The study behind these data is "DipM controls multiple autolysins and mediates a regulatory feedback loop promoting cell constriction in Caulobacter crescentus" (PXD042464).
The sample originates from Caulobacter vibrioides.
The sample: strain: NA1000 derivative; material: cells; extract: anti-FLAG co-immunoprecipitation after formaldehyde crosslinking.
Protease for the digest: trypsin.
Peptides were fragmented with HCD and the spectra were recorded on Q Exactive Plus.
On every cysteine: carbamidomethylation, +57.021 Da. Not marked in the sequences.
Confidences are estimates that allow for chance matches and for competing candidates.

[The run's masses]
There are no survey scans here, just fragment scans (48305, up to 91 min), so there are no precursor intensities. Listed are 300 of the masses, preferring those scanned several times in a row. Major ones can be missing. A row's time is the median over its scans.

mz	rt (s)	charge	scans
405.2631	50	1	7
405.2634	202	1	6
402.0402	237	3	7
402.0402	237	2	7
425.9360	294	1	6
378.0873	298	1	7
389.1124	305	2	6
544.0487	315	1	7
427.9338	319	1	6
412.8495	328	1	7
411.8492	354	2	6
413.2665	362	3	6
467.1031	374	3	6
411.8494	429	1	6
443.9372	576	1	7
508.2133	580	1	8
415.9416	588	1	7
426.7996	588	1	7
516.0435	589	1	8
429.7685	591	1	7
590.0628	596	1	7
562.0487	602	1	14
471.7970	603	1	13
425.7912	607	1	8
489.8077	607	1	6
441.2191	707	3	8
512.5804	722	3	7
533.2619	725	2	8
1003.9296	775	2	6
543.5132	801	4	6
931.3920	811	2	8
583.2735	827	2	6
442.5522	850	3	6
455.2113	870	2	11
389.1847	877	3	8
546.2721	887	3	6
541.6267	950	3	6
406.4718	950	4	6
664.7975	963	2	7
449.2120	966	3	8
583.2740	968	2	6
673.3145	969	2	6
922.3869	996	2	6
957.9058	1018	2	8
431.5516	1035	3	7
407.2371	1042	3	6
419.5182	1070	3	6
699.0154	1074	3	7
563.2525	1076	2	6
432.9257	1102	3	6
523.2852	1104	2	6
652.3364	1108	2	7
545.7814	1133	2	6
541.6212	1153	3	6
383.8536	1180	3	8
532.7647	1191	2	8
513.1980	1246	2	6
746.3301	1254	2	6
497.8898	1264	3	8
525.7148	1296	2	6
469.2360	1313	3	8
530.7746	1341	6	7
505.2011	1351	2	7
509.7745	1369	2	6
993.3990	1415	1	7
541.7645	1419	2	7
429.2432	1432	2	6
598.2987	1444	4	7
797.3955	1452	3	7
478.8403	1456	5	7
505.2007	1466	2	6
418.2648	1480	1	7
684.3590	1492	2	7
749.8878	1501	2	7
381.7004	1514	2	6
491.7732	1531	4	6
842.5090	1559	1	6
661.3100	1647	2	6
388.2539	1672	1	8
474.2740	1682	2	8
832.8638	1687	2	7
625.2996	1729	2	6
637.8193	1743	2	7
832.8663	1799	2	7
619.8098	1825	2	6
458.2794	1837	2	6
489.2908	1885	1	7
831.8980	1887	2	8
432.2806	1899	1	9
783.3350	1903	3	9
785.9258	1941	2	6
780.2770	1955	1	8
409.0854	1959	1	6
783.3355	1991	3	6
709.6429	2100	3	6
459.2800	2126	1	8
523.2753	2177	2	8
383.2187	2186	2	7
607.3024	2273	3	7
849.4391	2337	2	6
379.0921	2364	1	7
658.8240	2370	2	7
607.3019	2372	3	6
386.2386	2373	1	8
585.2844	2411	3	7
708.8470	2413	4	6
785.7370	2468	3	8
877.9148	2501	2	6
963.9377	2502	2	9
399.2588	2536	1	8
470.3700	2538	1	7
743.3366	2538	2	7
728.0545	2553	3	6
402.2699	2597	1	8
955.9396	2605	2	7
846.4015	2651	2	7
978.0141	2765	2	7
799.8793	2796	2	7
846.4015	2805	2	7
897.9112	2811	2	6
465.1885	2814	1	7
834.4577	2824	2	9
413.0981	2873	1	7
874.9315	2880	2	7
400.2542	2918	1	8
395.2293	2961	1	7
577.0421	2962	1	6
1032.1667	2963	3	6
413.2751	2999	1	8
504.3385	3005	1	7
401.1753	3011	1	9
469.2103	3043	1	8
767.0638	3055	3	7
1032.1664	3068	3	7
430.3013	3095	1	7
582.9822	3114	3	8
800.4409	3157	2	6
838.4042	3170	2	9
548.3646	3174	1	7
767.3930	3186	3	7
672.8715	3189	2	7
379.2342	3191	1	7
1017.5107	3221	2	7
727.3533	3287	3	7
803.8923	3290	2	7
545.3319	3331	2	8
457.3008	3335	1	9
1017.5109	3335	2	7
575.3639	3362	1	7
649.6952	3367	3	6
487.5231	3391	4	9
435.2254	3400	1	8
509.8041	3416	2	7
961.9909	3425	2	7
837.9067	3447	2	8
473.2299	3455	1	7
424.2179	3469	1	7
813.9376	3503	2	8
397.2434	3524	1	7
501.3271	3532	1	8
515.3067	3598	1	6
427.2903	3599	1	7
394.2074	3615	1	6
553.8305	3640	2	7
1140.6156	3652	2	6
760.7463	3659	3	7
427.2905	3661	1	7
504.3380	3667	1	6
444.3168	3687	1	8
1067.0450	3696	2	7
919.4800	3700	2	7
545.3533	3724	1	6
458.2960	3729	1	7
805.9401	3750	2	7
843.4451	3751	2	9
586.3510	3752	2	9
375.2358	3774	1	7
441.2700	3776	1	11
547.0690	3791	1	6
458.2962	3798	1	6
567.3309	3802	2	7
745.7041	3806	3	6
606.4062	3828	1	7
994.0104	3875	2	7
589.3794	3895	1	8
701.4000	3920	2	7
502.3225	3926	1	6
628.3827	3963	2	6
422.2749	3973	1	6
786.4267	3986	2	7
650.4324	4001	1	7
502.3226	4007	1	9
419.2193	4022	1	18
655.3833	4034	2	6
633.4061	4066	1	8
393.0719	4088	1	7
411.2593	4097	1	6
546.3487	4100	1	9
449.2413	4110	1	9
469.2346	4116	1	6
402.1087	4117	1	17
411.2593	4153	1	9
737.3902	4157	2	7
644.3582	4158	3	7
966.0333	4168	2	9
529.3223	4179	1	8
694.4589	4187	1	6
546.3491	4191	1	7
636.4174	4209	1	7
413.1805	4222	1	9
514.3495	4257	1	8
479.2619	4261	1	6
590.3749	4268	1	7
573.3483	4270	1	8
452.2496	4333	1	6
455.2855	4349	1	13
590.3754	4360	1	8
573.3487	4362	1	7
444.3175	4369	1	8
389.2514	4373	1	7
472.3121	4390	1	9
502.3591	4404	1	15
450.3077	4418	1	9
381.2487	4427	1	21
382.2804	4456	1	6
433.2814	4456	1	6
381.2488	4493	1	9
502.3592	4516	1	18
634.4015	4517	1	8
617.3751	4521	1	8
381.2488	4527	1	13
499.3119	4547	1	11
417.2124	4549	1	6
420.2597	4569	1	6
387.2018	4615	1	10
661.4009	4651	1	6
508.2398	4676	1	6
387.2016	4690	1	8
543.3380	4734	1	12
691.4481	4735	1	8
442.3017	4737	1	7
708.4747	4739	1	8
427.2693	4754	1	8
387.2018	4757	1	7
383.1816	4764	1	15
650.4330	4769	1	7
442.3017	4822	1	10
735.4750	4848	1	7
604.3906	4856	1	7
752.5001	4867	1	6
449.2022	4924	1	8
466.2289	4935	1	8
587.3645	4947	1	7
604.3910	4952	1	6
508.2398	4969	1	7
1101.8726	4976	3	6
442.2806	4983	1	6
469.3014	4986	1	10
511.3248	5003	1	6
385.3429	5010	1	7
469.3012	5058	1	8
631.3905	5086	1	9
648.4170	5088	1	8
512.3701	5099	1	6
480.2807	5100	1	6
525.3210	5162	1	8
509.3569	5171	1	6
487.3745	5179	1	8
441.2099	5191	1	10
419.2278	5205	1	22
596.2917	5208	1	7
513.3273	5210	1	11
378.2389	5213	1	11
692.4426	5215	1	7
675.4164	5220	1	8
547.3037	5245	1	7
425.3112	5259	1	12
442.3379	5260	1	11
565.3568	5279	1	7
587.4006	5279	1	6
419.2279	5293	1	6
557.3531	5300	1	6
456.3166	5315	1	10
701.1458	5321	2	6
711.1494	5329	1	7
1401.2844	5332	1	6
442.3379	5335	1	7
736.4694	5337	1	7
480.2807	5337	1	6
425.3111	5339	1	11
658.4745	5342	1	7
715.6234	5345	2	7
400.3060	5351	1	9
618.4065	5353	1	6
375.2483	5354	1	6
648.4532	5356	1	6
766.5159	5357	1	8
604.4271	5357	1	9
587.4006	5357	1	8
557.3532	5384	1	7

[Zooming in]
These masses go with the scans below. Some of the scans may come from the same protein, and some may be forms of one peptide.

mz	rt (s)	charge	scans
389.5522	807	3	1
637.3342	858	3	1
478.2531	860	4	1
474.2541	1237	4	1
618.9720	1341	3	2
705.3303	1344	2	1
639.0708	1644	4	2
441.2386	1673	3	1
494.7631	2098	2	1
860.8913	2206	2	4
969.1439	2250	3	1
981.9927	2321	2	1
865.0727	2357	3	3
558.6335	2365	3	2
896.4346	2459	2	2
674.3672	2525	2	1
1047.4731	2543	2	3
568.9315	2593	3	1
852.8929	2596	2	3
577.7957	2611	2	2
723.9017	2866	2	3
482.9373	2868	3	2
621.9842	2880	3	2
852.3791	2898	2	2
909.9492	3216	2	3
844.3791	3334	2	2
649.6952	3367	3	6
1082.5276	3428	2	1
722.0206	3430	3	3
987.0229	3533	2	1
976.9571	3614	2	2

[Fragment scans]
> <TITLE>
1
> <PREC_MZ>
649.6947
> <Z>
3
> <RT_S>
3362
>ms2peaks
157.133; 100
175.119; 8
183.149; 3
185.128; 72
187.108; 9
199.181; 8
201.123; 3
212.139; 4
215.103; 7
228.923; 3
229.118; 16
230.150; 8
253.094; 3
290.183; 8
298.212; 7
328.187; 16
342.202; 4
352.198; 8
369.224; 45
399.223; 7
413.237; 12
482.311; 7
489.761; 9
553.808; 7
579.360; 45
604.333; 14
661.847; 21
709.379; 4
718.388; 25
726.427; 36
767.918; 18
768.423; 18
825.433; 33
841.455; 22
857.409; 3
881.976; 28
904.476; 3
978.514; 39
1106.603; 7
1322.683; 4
Fragment assignments: 175.119 y1, 369.224 y3, 482.311 y4, 579.360 y5, 290.183 y5(2+), 726.427 y6, 978.514 y8, 489.761 y8(2+), 604.333 y10(2+), 1322.683 y11, 661.847 y11(2+), 718.388 y12(2+), 767.918 y13(2+), 825.433 y14(2+), 881.976 y15(2+), 185.128 b2, 298.212 b3, 413.237 b4, 553.808 b10(2+), 352.198 y3-17, 709.379 y12-18(2+), 157.133 a2, 187.108 internal DV-28, 201.123 internal LD-28, 212.139 internal TK-18, 215.103 internal DV, 229.118 internal LD, 230.150 internal TK, 253.094 internal HD, 328.187 internal LDV, 342.202 internal LLD, 768.423 y13(2+) isotope
Hits:
* ALLDVLDTKHDFPLPPR, very strong
Source protein: Trigger factor (tig, B8GX17)

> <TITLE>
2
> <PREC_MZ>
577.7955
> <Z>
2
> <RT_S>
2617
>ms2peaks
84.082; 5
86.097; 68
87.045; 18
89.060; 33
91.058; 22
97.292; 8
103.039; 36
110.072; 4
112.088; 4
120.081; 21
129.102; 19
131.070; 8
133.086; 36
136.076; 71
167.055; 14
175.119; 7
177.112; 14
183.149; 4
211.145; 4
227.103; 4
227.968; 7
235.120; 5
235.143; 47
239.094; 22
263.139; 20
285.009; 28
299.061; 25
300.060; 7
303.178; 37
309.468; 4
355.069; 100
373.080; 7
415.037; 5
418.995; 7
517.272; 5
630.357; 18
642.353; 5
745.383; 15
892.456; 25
Fragment assignments: 175.119 y1, 303.178 y2, 517.272 y4, 630.357 y5, 745.383 y6, 892.456 y7, 263.139 b2, 235.143 a2, 86.097 imm(L/I), 112.088 imm(R-17), 120.081 imm(F), 136.076 imm(Y)
Hits:
* VYFDLVDQR, very strong
Source protein: 2-oxoglutarate dehydrogenase E1 component (sucA, A0A0H3C4B5)

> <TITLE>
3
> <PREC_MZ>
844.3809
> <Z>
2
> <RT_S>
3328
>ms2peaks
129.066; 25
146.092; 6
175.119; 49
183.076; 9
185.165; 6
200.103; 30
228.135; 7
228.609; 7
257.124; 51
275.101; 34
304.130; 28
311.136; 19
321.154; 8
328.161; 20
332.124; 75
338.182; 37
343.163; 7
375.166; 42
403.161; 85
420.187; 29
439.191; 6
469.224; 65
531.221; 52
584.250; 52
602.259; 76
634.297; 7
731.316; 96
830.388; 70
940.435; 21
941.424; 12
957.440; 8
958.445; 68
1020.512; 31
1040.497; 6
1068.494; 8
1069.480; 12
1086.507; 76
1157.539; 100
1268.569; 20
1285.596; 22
Fragment assignments: 175.119 y1, 338.182 y2, 469.224 y3, 584.250 y4, 731.316 y5, 830.388 y6, 958.445 y7, 1086.507 y8, 1157.539 y9, 1285.596 y10, 275.101 b2, 332.124 b3, 403.161 b4, 531.221 b5, 602.259 b6, 957.440 b9, 321.154 y2-17, 941.424 y7-17, 1068.494 y8-18, 1069.480 y8-17, 1268.569 y10-17, 634.297 y10-18(2+), 304.130 a3, 375.166 a4, 129.066 internal GA, 200.103 internal AQ, 228.135 internal QV, 257.124 internal QQ, 328.161 internal QAQ, 420.187 internal YGAQ
Hits:
* [Gln->pyro-Glu]-QYGAQAQQVFDMYR, very strong
Source protein: Trigger factor (tig, B8GX17)

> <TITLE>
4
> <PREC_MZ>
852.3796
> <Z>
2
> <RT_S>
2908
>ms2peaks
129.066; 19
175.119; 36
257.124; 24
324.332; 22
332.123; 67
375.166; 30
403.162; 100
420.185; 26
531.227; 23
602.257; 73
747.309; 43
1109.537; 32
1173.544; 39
Against scan 3, this peptide measures about 16.00 Da heavier. Recurring here: that scan's b3, b4, b5, b6 and y1. Shifted by that mass: scan 3's y5 to 747.309, y9 to 1173.544.
Fragment assignments: 175.119 y1, 747.309 y5, 1173.544 y9, 332.123 b3, 403.162 b4, 531.227 b5, 602.257 b6, 1109.537 y9-64, 375.166 a4, 129.066 internal GA, 257.124 internal QQ, 420.185 internal YGAQ
Hits:
* [Gln->pyro-Glu]-QYGAQAQQVFDM[Oxidation]YR, strong
Source protein: Trigger factor (tig, B8GX17)

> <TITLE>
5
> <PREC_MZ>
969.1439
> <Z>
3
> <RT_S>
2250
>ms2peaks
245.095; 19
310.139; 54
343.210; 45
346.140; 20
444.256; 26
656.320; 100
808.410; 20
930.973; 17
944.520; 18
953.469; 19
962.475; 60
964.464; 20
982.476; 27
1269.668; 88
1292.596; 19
Fragment assignments: 343.210 y3, 444.256 y4, 944.520 y9, 1269.668 y12, 962.475 y18(2+), 656.320 b6, 982.476 b10, 953.469 y18-18(2+), 964.464 b10-18, 245.095 internal PM[Oxidation], 310.139 internal PPD
Hits:
* AFTQHAPAASPPDPM[Oxidation]TPDLTQSAITPAR, weak
Source protein: Sulfate adenylyltransferase subunit 2 (cysD, A0A0H3C6X6), if the peptide is right

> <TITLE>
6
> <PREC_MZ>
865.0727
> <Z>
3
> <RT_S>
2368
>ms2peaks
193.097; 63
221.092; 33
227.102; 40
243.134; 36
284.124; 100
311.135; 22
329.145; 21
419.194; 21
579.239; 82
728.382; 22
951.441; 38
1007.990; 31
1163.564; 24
Fragment assignments: 579.239 y6, 243.134 b2, 728.382 b6, 951.441 b16(2+), 1007.990 b17(2+), 284.124 internal PEG
Hits:
* IEEKEVSKDELLEEDDLPEGYGG, weak
Source protein: Trigger factor (tig, B8GX17), if the peptide is right

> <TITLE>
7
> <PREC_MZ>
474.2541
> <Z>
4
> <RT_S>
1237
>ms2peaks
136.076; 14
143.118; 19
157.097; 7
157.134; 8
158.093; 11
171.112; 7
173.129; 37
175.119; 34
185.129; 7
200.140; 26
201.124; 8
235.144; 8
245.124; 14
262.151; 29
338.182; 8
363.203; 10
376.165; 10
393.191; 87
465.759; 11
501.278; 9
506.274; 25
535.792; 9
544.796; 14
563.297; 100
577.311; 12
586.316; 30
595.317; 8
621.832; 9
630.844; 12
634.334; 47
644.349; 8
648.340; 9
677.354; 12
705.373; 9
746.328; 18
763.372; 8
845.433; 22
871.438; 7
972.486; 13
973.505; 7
Fragment assignments: 175.119 y1, 262.151 y2, 393.191 y3, 506.274 y4, 563.297 y5, 634.334 y6, 705.373 y7, 200.140 b2, 363.203 b3, 465.759 b9(2+), 501.278 b10(2+), 544.796 b11(2+), 595.317 b12(2+), 630.844 b13(2+), 158.093 y1-17, 245.124 y2-17, 376.165 y3-17, 535.792 b11-18(2+), 586.316 b12-18(2+), 621.832 b13-18(2+), 143.118 internal GL-28, 157.097 internal VG, 171.112 internal GL, 136.076 imm(Y)
Hits:
* AKYVGRPASASTAAGLMSR, very strong
Source protein: 2-oxoglutarate dehydrogenase E1 component (sucA, A0A0H3C4B5)

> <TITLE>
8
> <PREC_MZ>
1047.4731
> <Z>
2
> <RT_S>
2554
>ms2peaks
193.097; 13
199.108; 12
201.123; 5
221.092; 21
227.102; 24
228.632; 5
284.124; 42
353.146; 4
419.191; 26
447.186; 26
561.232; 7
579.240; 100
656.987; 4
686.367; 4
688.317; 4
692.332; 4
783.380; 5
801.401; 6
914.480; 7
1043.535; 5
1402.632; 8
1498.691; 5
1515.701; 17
Fragment assignments: 353.146 y4, 579.240 y6, 692.332 y7, 688.317 b6, 801.401 b7, 914.480 b8, 1043.535 b9, 1402.632 b12, 1515.701 b13, 561.232 y6-18, 783.380 b7-18, 1498.691 b13-17, 201.123 a2, 193.097 internal GY-28, 199.108 internal PE-28, 221.092 internal GY, 227.102 internal PE, 284.124 internal PEG, 447.186 internal PEGY
Hits:
* EVSKDELLEEDDLPEGYGG, strong
Source protein: Trigger factor (tig, B8GX17)

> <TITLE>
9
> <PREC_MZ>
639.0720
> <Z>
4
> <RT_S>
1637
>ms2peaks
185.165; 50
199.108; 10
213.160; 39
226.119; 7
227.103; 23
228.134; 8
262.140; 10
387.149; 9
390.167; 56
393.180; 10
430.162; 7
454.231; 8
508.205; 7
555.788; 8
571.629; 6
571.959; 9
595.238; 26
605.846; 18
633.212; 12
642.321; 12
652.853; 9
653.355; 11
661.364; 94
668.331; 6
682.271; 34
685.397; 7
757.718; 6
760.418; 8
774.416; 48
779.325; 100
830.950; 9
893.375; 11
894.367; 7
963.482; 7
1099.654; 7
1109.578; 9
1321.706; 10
Fragment assignments: 262.140 y2, 393.180 y3, 508.205 y4, 595.238 y5, 682.271 y6, 779.325 y7, 390.167 y7(2+), 893.375 y8, 213.160 b2, 1321.706 b12, 661.364 b12(2+), 774.416 b14(2+), 830.950 b15(2+), 652.853 b12-17(2+), 185.165 a2, 199.108 internal PE-28, 226.119 internal QP, 227.103 internal PE, 228.134 internal LN, 387.149 internal PSSD, 454.231 internal PELN, 653.355 b12-17(2+) isotope
Hits:
* VLEDNKLRPAGQPELNPSSDMDK, strong
Source protein: Trigger factor (tig, B8GX17)

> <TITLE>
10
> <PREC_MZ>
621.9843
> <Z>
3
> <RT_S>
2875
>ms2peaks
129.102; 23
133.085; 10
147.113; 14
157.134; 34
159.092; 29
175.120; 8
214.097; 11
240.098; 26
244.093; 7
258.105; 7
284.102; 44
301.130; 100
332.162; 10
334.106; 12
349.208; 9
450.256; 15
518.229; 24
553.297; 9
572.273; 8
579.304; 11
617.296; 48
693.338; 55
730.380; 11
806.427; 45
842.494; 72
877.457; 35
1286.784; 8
Fragment assignments: 147.113 y1, 349.208 y3, 450.256 y4, 579.304 y5, 693.338 y6, 806.427 y7, 877.457 y8, 332.162 b3, 518.229 b5, 617.296 b6, 730.380 b7, 129.102 y1-18, 553.297 b6-64, 157.134 a2, 244.093 internal NE, 334.106 internal M[Oxidation]GE
Hits:
* ALM[Oxidation]GEVIEQALNETTTK, very strong
Source protein: Trigger factor (tig, B8GX17)

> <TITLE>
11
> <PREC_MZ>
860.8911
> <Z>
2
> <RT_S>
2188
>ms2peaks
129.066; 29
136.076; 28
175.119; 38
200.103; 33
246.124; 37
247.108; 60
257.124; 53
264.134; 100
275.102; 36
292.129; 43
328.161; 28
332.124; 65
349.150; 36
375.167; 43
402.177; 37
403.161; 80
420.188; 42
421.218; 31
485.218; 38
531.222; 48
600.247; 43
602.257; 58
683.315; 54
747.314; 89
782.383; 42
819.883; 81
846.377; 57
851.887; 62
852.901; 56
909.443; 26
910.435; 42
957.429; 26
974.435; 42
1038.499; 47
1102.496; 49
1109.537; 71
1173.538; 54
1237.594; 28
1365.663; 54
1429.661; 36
Against scan 4, the neutral mass is about 17.02 Da heavier. Shared peaks include that scan's y1, y5 and y9. Shifted by that mass: scan 4's b3 to 349.150, b4 to 420.188.
Fragment assignments: 175.119 y1, 485.218 y3, 600.247 y4, 747.314 y5, 846.377 y6, 974.435 y7, 1102.496 y8, 1173.538 y9, 1429.661 y12, 292.129 b2, 349.150 b3, 420.188 b4, 421.218 y3-64, 683.315 y5-64, 782.383 y6-64, 1038.499 y8-64, 1109.537 y9-64, 1237.594 y10-64, 1365.663 y12-64, 275.102 b2-17, 332.124 b3-17, 402.177 b4-18, 403.161 b4-17, 531.222 b5-17, 602.257 b6-17, 957.429 b9-17, 264.134 a2, 851.887 precursor-18(2+), 129.066 internal GA, 200.103 internal AQ, 257.124 internal QQ, 328.161 internal QAQ, 136.076 imm(Y)
Hits:
* QYGAQAQQVFDM[Oxidation]YR, very strong
Source protein: Trigger factor (tig, B8GX17)

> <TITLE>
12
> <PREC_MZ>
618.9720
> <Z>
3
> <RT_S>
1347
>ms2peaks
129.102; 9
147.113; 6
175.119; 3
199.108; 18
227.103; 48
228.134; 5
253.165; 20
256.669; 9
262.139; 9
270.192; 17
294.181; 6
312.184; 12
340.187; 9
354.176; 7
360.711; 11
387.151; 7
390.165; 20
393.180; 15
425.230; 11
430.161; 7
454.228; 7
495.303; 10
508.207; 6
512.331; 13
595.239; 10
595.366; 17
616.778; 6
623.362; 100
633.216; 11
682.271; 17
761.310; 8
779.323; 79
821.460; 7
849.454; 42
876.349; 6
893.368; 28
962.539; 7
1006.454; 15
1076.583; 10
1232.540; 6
Compared with scan 9, the neutral mass is about 698.36 Da lighter. Recurring here: that scan's y2, y3, y4, y5, y6, y7, y7(2+) and y8. Moved by the same mass, divided by the ion's charge: that scan's b12(2+) to 312.184 (b6(2+) here), b14(2+) to 425.230 (b8(2+) here).
Fragment assignments: 147.113 y1, 262.139 y2, 393.180 y3, 508.207 y4, 595.239 y5, 682.271 y6, 779.323 y7, 390.165 y7(2+), 893.368 y8, 1006.454 y9, 1232.540 y11, 616.778 y11(2+), 270.192 b2, 495.303 b5, 623.362 b6, 312.184 b6(2+), 360.711 b7(2+), 849.454 b8, 425.230 b8(2+), 962.539 b9, 1076.583 b10, 129.102 y1-18, 761.310 y7-18, 253.165 b2-17, 175.119 b3-18(2+), 595.366 a6, 821.460 a8, 199.108 internal PE-28, 227.103 internal PE, 228.134 internal LN, 340.187 internal PEL, 354.176 internal PAGQ, 387.151 internal PSSD, 454.228 internal PELN, 633.216 internal PSSDMD
Hits:
* LRPAGQPELNPSSDMDK, very strong
Source protein: Trigger factor (tig, B8GX17)

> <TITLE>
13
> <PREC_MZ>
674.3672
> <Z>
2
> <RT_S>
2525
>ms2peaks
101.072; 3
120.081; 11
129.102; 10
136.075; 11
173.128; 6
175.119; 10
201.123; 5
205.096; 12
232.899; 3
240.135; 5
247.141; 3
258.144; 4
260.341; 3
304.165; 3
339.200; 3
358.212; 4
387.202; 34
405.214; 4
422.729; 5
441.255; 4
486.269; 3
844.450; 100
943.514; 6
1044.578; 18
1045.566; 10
Fragment assignments: 175.119 y1, 844.450 y8, 422.729 y8(2+), 943.514 y9, 1044.578 y10, 205.096 b2, 304.165 b3, 405.214 b4, 387.202 b4-18, 486.269 b5-18, 173.128 internal VT-28, 201.123 internal VT, 240.135 internal GVT-18, 258.144 internal GVT, 120.081 imm(F)
Hits:
* FGVTVPASELATR, strong
Source protein: Trigger factor (tig, B8GX17)

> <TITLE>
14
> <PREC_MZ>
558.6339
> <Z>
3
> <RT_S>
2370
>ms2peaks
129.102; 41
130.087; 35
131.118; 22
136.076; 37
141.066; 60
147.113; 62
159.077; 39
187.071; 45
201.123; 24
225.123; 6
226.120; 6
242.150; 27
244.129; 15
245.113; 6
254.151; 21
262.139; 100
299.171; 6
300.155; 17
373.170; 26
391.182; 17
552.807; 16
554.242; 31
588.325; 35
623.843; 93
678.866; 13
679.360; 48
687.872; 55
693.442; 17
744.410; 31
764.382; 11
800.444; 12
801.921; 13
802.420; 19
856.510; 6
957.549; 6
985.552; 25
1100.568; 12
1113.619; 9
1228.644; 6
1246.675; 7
Fragment assignments: 147.113 y1, 262.139 y2, 391.182 y3, 554.242 y4, 764.382 y6, 552.807 y9(2+), 588.325 y10(2+), 1246.675 y11, 623.843 y11(2+), 687.872 y12(2+), 744.410 y13(2+), 801.921 y14(2+), 187.071 b2, 300.155 b3, 129.102 y1-18, 130.087 y1-17, 244.129 y2-18, 245.113 y2-17, 373.170 y3-18, 678.866 y12-18(2+), 679.360 y12-17(2+), 159.077 a2, 242.150 internal LQ, 136.076 imm(Y), 802.420 y14(2+) isotope
Hits:
* ADLQAALRAPIYEDK, very strong
Source protein: Trigger factor (tig, B8GX17)

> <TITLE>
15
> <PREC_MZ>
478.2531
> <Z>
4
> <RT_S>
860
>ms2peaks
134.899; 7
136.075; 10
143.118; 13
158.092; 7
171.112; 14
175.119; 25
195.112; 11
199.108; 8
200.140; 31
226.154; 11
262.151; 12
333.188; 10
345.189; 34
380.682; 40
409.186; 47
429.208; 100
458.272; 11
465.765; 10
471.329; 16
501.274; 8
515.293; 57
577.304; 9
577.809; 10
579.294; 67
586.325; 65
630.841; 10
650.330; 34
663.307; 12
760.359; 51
Relative to scan 7, the neutral mass is about 16.00 Da heavier. Recurring here: scan 7's b2, b9(2+), b13(2+), y1 and y2. Shifted by that mass: scan 7's y3 to 409.186, y5 to 579.294, y6 to 650.330.
Fragment assignments: 175.119 y1, 262.151 y2, 409.186 y3, 579.294 y5, 650.330 y6, 200.140 b2, 465.765 b9(2+), 630.841 b13(2+), 158.092 y1-17, 458.272 y4-64, 515.293 y5-64, 345.189 b3-18, 143.118 internal GL-28, 171.112 internal GL, 136.075 imm(Y)
Hits:
* AKYVGRPASASTAAGLM[Oxidation]SR, strong
Source protein: 2-oxoglutarate dehydrogenase E1 component (sucA, A0A0H3C4B5)

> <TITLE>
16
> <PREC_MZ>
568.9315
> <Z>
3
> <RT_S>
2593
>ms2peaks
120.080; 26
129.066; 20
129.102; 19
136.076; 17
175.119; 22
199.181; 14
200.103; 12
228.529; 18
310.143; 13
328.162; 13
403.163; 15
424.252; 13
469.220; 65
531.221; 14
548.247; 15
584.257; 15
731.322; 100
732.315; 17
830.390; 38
Against scan 11, the neutral mass is about 15.99 Da lighter. Shared peaks include scan 11's y1. Moved by the same mass: that scan's y3 to 469.220, y4 to 584.257, y5 to 731.322, y6 to 830.390.
Fragment assignments: 175.119 y1, 469.220 y3, 584.257 y4, 731.322 y5, 830.390 y6, 548.247 b5, 403.163 b4-17, 531.221 b5-17, 129.066 internal GA, 200.103 internal AQ, 328.162 internal QAQ, 120.080 imm(F), 136.076 imm(Y)
Hits:
* QYGAQAQQVFDMYR, strong
Source protein: Trigger factor (tig, B8GX17)

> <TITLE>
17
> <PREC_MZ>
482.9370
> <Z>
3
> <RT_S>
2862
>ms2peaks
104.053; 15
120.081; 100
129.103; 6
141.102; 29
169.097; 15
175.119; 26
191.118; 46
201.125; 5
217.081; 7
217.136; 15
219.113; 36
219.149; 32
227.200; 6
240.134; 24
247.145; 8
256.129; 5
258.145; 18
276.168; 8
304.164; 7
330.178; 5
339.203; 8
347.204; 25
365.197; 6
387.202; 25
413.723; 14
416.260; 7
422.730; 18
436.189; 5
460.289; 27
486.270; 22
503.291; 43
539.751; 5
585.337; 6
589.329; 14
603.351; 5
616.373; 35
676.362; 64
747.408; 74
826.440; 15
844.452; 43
Compared with scan 13, the neutral mass is about 99.07 Da heavier. Shared peaks include scan 13's y1, y8 and y8(2+). Moved by the same mass: scan 13's b2 to 304.164 (b3 here).
Fragment assignments: 175.119 y1, 276.168 y2, 347.204 y3, 460.289 y4, 589.329 y5, 676.362 y6, 747.408 y7, 844.452 y8, 422.730 y8(2+), 247.145 b2, 304.164 b3, 603.351 b6, 330.178 y3-17, 365.197 y7-18(2+), 826.440 y8-18, 413.723 y8-18(2+), 486.270 b5-18, 585.337 b6-18, 219.149 a2, 141.102 internal PA-28, 169.097 internal PA, 201.125 internal VT, 217.081 internal SE, 240.134 internal GVT-18, 256.129 internal PAS, 258.145 internal GVT, 120.081 imm(F)
Hits:
* VFGVTVPASELATR, very strong
Source protein: Trigger factor (tig, B8GX17)

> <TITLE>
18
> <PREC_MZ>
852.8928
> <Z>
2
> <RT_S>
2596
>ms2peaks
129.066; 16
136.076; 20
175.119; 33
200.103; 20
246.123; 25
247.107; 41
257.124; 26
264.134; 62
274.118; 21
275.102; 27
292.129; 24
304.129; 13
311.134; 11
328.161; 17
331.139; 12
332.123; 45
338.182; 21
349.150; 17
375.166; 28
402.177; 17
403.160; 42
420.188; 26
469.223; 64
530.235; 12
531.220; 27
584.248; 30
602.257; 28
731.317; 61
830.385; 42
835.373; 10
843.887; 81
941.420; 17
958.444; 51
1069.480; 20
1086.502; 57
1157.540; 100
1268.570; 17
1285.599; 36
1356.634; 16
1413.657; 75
Same neutral mass as scan 16, at another charge and at about the same time. Shared peaks include scan 16's y1, y3, y4, y5 and y6.
Fragment assignments: 175.119 y1, 338.182 y2, 469.223 y3, 584.248 y4, 731.317 y5, 830.385 y6, 958.444 y7, 1086.502 y8, 1157.540 y9, 1285.599 y10, 1356.634 y11, 1413.657 y12, 292.129 b2, 349.150 b3, 420.188 b4, 941.420 y7-17, 1069.480 y8-17, 1268.570 y10-17, 274.118 b2-18, 275.102 b2-17, 331.139 b3-18, 332.123 b3-17, 402.177 b4-18, 403.160 b4-17, 530.235 b5-18, 531.220 b5-17, 602.257 b6-17, 264.134 a2, 843.887 precursor-18(2+), 129.066 internal GA, 200.103 internal AQ, 257.124 internal QQ, 328.161 internal QAQ, 136.076 imm(Y)
Hits:
* QYGAQAQQVFDMYR, very strong
Source protein: Trigger factor (tig, B8GX17)

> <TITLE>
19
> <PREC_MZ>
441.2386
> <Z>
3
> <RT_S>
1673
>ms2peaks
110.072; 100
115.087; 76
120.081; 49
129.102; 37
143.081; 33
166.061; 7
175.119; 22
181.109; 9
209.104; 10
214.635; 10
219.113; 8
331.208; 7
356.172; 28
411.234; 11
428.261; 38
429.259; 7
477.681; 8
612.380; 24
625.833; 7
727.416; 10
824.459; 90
Fragment assignments: 175.119 y1, 331.208 y3, 428.261 y4, 214.635 y4(2+), 612.380 y6, 727.416 y7, 824.459 y8, 625.833 y12(2+), 143.081 b2, 411.234 y4-17, 115.087 a2, 181.109 internal AH-28, 209.104 internal AH, 219.113 internal AF, 356.172 internal FAH, 110.072 imm(H), 120.081 imm(F)
Hits:
* AAFAHPDIAPGVR, very strong
Source protein: DNA 3'-5' helicase (addA, A0A0H3CCR6)

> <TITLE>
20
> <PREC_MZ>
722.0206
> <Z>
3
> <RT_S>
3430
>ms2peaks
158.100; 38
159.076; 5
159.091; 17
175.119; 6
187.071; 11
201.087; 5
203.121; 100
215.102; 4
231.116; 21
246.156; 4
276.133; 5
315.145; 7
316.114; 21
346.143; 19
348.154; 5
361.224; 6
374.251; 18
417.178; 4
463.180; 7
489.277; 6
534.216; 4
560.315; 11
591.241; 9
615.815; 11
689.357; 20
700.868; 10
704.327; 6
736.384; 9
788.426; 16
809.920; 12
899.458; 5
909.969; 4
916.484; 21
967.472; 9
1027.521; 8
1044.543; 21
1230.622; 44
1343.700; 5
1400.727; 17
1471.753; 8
Fragment assignments: 175.119 y1, 246.156 y2, 374.251 y3, 489.277 y4, 560.315 y5, 689.357 y6, 788.426 y7, 916.484 y8, 1044.543 y9, 1230.622 y10, 615.815 y10(2+), 1343.700 y11, 1400.727 y12, 700.868 y12(2+), 1471.753 y13, 736.384 y13(2+), 809.920 y14(2+), 967.472 y17(2+), 231.116 b2, 346.143 b3, 417.178 b4, 899.458 y8-17, 1027.521 y9-17, 203.121 a2, 159.076 internal DA-28, 187.071 internal DA, 201.087 internal AE, 215.102 internal VD, 276.133 internal FAG, 315.145 internal WQ, 316.114 internal DAE, 348.154 internal AEF, 463.180 internal DAEF, 159.091 imm(W)
Hits:
* MVDAEFAGIWQQVEADKAR, very strong
Source protein: Trigger factor (tig, B8GX17)

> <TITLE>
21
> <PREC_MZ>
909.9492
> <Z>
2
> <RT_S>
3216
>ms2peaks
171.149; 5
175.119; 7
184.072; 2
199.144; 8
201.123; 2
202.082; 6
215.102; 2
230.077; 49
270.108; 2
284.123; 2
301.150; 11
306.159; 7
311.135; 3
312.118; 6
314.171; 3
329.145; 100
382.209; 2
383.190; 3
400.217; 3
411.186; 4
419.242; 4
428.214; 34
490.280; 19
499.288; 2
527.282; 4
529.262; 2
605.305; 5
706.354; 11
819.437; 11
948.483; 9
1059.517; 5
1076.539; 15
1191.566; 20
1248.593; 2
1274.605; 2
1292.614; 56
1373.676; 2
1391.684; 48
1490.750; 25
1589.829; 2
Fragment assignments: 175.119 y1, 306.159 y2, 419.242 y3, 490.280 y4, 605.305 y5, 706.354 y6, 819.437 y7, 948.483 y8, 1076.539 y9, 1191.566 y10, 1292.614 y11, 1391.684 y12, 1490.750 y13, 1589.829 y14, 230.077 b2, 329.145 b3, 428.214 b4, 527.282 b5, 1059.517 y9-17, 1274.605 y11-18, 1373.676 y12-18, 311.135 b3-18, 312.118 b3-17, 411.186 b4-17, 202.082 a2, 301.150 a3, 400.217 a4, 499.288 a5, 171.149 internal VV-28, 199.144 internal VV, 201.123 internal VT, 215.102 internal DV, 314.171 internal DVV
Hits:
* NDVVVTDQELTDAIMR, very strong
Source protein: Trigger factor (tig, B8GX17)

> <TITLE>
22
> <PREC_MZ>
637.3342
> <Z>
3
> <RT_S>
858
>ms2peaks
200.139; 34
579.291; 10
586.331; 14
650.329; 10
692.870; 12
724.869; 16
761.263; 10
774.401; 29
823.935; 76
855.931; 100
Same neutral mass as scan 15, in a different charge state and at about the same time. The peaks in common include scan 15's b2, y5 and y6.
Fragment assignments: 579.291 y5, 650.329 y6, 724.869 y15(2+), 774.401 y16(2+), 855.931 y17(2+), 200.139 b2, 586.331 y6-64, 692.870 y15-64(2+), 823.935 y17-64(2+)
Hits:
* AKYVGRPASASTAAGLM[Oxidation]SR, strong
Source protein: 2-oxoglutarate dehydrogenase E1 component (sucA, A0A0H3C4B5)

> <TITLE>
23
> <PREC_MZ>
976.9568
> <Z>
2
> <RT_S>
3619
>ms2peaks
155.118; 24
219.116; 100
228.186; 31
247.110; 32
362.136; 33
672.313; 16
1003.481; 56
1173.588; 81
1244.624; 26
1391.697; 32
Fragment assignments: 1003.481 y8, 1173.588 y10, 1244.624 y11, 1391.697 y12, 247.110 b2, 362.136 b3, 672.313 y6-17, 219.116 a2
Hits:
* M[Oxidation]VDAEFAGIWQQVEADK, strong
Source protein: Trigger factor (tig, B8GX17)

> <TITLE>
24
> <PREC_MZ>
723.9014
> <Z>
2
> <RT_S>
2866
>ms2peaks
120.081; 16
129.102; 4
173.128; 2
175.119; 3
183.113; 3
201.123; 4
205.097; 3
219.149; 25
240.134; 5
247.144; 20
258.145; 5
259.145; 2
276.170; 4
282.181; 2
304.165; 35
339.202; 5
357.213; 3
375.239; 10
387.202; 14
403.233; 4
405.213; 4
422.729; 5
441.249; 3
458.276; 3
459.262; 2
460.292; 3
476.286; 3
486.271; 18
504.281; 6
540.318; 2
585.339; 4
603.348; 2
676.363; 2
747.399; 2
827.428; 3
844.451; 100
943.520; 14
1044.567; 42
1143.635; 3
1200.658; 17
Same neutral mass as scan 17, in a different charge state and at about the same time. Recurring here: that scan's b6, y1, y2, y4, y6, y7, y8 and y8(2+).
Fragment assignments: 175.119 y1, 276.170 y2, 460.292 y4, 676.363 y6, 747.399 y7, 844.451 y8, 422.729 y8(2+), 943.520 y9, 1044.567 y10, 1143.635 y11, 1200.658 y12, 247.144 b2, 304.165 b3, 403.233 b4, 504.281 b5, 603.348 b6, 827.428 y8-17, 486.271 b5-18, 585.339 b6-18, 219.149 a2, 375.239 a4, 476.286 a5, 173.128 internal VT-28, 183.113 internal VT-18, 201.123 internal VT, 205.097 internal FG, 240.134 internal GVT-18, 258.145 internal GVT, 357.213 internal GVTV, 405.213 internal FGVT, 120.081 imm(F)
Hits:
* VFGVTVPASELATR, very strong
Source protein: Trigger factor (tig, B8GX17)

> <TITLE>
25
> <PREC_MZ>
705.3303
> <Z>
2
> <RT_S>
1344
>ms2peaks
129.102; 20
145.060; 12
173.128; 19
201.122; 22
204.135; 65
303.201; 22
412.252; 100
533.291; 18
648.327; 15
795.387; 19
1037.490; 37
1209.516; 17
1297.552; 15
Fragment assignments: 204.135 y2, 303.201 y3, 533.291 y5, 648.327 y6, 795.387 y7, 1037.490 y10, 1209.516 y12, 201.122 b2, 129.102 y1-18, 173.128 a2, 145.060 internal SG
Hits:
* LSGDGGQFDTEVGK, very strong
Source protein: Uncharacterized protein (CCNA_02436, A0A0H3CC34)

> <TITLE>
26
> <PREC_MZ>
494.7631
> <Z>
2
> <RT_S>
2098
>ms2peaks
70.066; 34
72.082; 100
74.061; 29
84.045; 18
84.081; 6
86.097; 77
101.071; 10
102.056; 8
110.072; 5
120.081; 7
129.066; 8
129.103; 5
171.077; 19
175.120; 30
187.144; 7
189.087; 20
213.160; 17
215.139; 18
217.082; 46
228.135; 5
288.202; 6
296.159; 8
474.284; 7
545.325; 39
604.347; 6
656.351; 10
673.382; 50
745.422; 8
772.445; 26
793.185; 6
Fragment assignments: -
Hits: no confident match

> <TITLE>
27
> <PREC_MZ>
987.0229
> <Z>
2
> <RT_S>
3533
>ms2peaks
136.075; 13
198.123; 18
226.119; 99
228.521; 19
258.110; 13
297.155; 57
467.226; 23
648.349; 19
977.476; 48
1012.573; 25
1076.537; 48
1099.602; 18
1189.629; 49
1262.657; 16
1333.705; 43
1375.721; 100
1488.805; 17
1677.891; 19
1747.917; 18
Fragment assignments: 648.349 y5, 977.476 y8, 1076.537 y9, 1189.629 y10, 1375.721 y12, 1488.805 y13, 1747.917 y16, 226.119 b2, 297.155 b3, 467.226 b5-18, 198.123 a2
Hits:
* PQASTISVLVVDDQLTMR, strong
Source protein: Chemotaxis receiver domain protein cheYII (CCNA_00446, A0A0H3C4P3)

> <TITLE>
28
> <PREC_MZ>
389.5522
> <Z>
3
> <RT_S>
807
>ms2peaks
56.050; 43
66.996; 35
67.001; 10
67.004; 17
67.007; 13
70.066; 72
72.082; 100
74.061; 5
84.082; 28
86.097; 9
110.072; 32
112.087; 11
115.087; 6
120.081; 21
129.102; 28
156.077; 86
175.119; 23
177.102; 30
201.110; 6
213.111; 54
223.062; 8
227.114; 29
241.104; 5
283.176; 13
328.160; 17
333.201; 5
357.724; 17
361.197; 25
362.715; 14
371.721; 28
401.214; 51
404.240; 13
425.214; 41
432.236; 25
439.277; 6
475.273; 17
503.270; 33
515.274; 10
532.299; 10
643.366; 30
Fragment assignments: 156.077 y1, 227.114 y2, 328.160 y3, 425.214 y4, 213.111 y4(2+), 361.197 b3, 515.274 b5, 643.366 b6, 371.721 b7(2+), 362.715 b7-18(2+), 177.102 a2, 333.201 a3, 283.176 internal PGK, 439.277 internal RPGK, 70.066 imm(P), 72.082 imm(V), 74.061 imm(T), 84.082 imm(K-17), 110.072 imm(H), 112.087 imm(R-17), 120.081 imm(F)
Hits:
* GFRPGKVPTAH, very strong
Source protein: Trigger factor (tig, B8GX17)

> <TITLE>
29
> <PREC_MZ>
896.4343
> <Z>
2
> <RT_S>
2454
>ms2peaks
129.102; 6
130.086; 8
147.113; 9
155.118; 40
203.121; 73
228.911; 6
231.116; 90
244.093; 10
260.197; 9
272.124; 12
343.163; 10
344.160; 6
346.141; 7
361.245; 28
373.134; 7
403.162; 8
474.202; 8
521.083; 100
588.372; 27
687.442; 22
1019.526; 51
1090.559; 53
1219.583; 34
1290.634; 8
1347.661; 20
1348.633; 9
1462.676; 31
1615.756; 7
Fragment assignments: 147.113 y1, 260.197 y2, 361.245 y3, 588.372 y6, 687.442 y7, 1019.526 y10, 1090.559 y11, 1219.583 y12, 1290.634 y13, 1347.661 y14, 1462.676 y15, 231.116 b2, 129.102 y1-18, 130.086 y1-17, 203.121 a2, 244.093 internal DGA, 272.124 internal VDG, 343.163 internal VDGA, 346.141 internal MVD, 373.134 internal DGAE, 403.162 internal MVDG
Hits:
* VMVDGAEAGCDVGGITLK, very strong
Source protein: 2-oxoglutarate dehydrogenase E1 component (sucA, A0A0H3C4B5)

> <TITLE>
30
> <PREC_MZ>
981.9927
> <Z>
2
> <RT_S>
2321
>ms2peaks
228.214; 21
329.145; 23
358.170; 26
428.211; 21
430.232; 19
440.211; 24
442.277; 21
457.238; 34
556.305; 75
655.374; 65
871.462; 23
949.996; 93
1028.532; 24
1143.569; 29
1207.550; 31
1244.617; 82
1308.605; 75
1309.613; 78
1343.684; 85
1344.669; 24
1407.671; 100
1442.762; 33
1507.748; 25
Fragment assignments: 1207.550 y10, 1308.605 y11, 1407.671 y12, 358.170 b3, 457.238 b4, 556.305 b5, 655.374 b6, 442.277 y4-64, 1028.532 y9-64, 440.211 b4-17, 949.996 precursor-64(2+), 329.145 internal NDV, 428.211 internal NDVV, 1309.613 y11 isotope
Hits:
* KNDVVVTDQELTDAIM[Oxidation]R, strong
Source protein: Trigger factor (tig, B8GX17)

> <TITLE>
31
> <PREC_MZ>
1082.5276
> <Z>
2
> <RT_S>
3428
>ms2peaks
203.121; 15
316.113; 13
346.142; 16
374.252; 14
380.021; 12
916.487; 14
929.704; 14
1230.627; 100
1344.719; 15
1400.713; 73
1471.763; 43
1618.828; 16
Same neutral mass as scan 20, in a different charge state and at about the same time. Recurring here: that scan's b3, y3, y8, y10, y12 and y13.
Fragment assignments: 374.252 y3, 916.487 y8, 1230.627 y10, 1400.713 y12, 1471.763 y13, 1618.828 y14, 346.142 b3, 203.121 a2, 316.113 internal DAE
Hits:
* MVDAEFAGIWQQVEADKAR, strong
Source protein: Trigger factor (tig, B8GX17)

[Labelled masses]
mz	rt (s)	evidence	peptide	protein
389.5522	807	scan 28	GFRPGKVPTAH	tig
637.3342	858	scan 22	AKYVGRPASASTAAGLM[Oxidation]SR	sucA
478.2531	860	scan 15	AKYVGRPASASTAAGLM[Oxidation]SR	sucA
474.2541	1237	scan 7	AKYVGRPASASTAAGLMSR	sucA
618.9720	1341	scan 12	LRPAGQPELNPSSDMDK	tig
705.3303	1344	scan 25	LSGDGGQFDTEVGK	Uncharacterized protein (A0A0H3CC34)
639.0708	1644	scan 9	VLEDNKLRPAGQPELNPSSDMDK	tig
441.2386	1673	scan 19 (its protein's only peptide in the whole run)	AAFAHPDIAPGVR	addA (rests on one peptide)
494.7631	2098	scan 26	unlabelled	-
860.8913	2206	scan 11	QYGAQAQQVFDM[Oxidation]YR	tig
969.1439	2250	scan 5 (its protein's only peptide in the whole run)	AFTQHAPAASPPDPM[Oxidation]TPDLTQSAITPAR (uncertain)	cysD, if the peptide is right (rests on one peptide)
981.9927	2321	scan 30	KNDVVVTDQELTDAIM[Oxidation]R	tig
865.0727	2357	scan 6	IEEKEVSKDELLEEDDLPEGYGG (uncertain)	tig, if the peptide is right
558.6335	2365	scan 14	ADLQAALRAPIYEDK	tig
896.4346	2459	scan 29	VMVDGAEAGCDVGGITLK	sucA
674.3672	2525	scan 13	FGVTVPASELATR	tig
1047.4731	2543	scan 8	EVSKDELLEEDDLPEGYGG	tig
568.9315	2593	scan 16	QYGAQAQQVFDMYR	tig
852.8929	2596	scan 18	QYGAQAQQVFDMYR	tig
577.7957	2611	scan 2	VYFDLVDQR	sucA
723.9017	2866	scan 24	VFGVTVPASELATR	tig
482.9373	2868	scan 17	VFGVTVPASELATR	tig
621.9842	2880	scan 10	ALM[Oxidation]GEVIEQALNETTTK	tig
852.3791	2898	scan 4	[Gln->pyro-Glu]-QYGAQAQQVFDM[Oxidation]YR	tig
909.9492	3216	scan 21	NDVVVTDQELTDAIMR	tig
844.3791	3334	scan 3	[Gln->pyro-Glu]-QYGAQAQQVFDMYR	tig
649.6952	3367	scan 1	ALLDVLDTKHDFPLPPR	tig
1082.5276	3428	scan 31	MVDAEFAGIWQQVEADKAR	tig
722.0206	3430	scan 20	MVDAEFAGIWQQVEADKAR	tig
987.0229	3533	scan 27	PQASTISVLVVDDQLTMR	Chemotaxis receiver domain protein cheYII (A0A0H3C4P3)
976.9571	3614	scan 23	M[Oxidation]VDAEFAGIWQQVEADK	tig

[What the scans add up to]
- Scans 1, 3, 4, 8, 9, 10, 11, 12, 13, 14, 16, 17, 18, 20, 21, 23, 24, 28, 30 and 31: 14 peptides of Trigger factor (tig, B8GX17). These scans cover residues 14-27, 43-53, 61-100, 295-330, 369-385, 389-402, 405-419 and 434-452 of its 452 residues. Scan 6 may belong here too.
- Scans 2, 7, 15, 22 and 29: 3 peptides of 2-oxoglutarate dehydrogenase E1 component (sucA, A0A0H3C4B5). These scans cover residues 845-862, 877-885 and 955-973 of its 987 residues.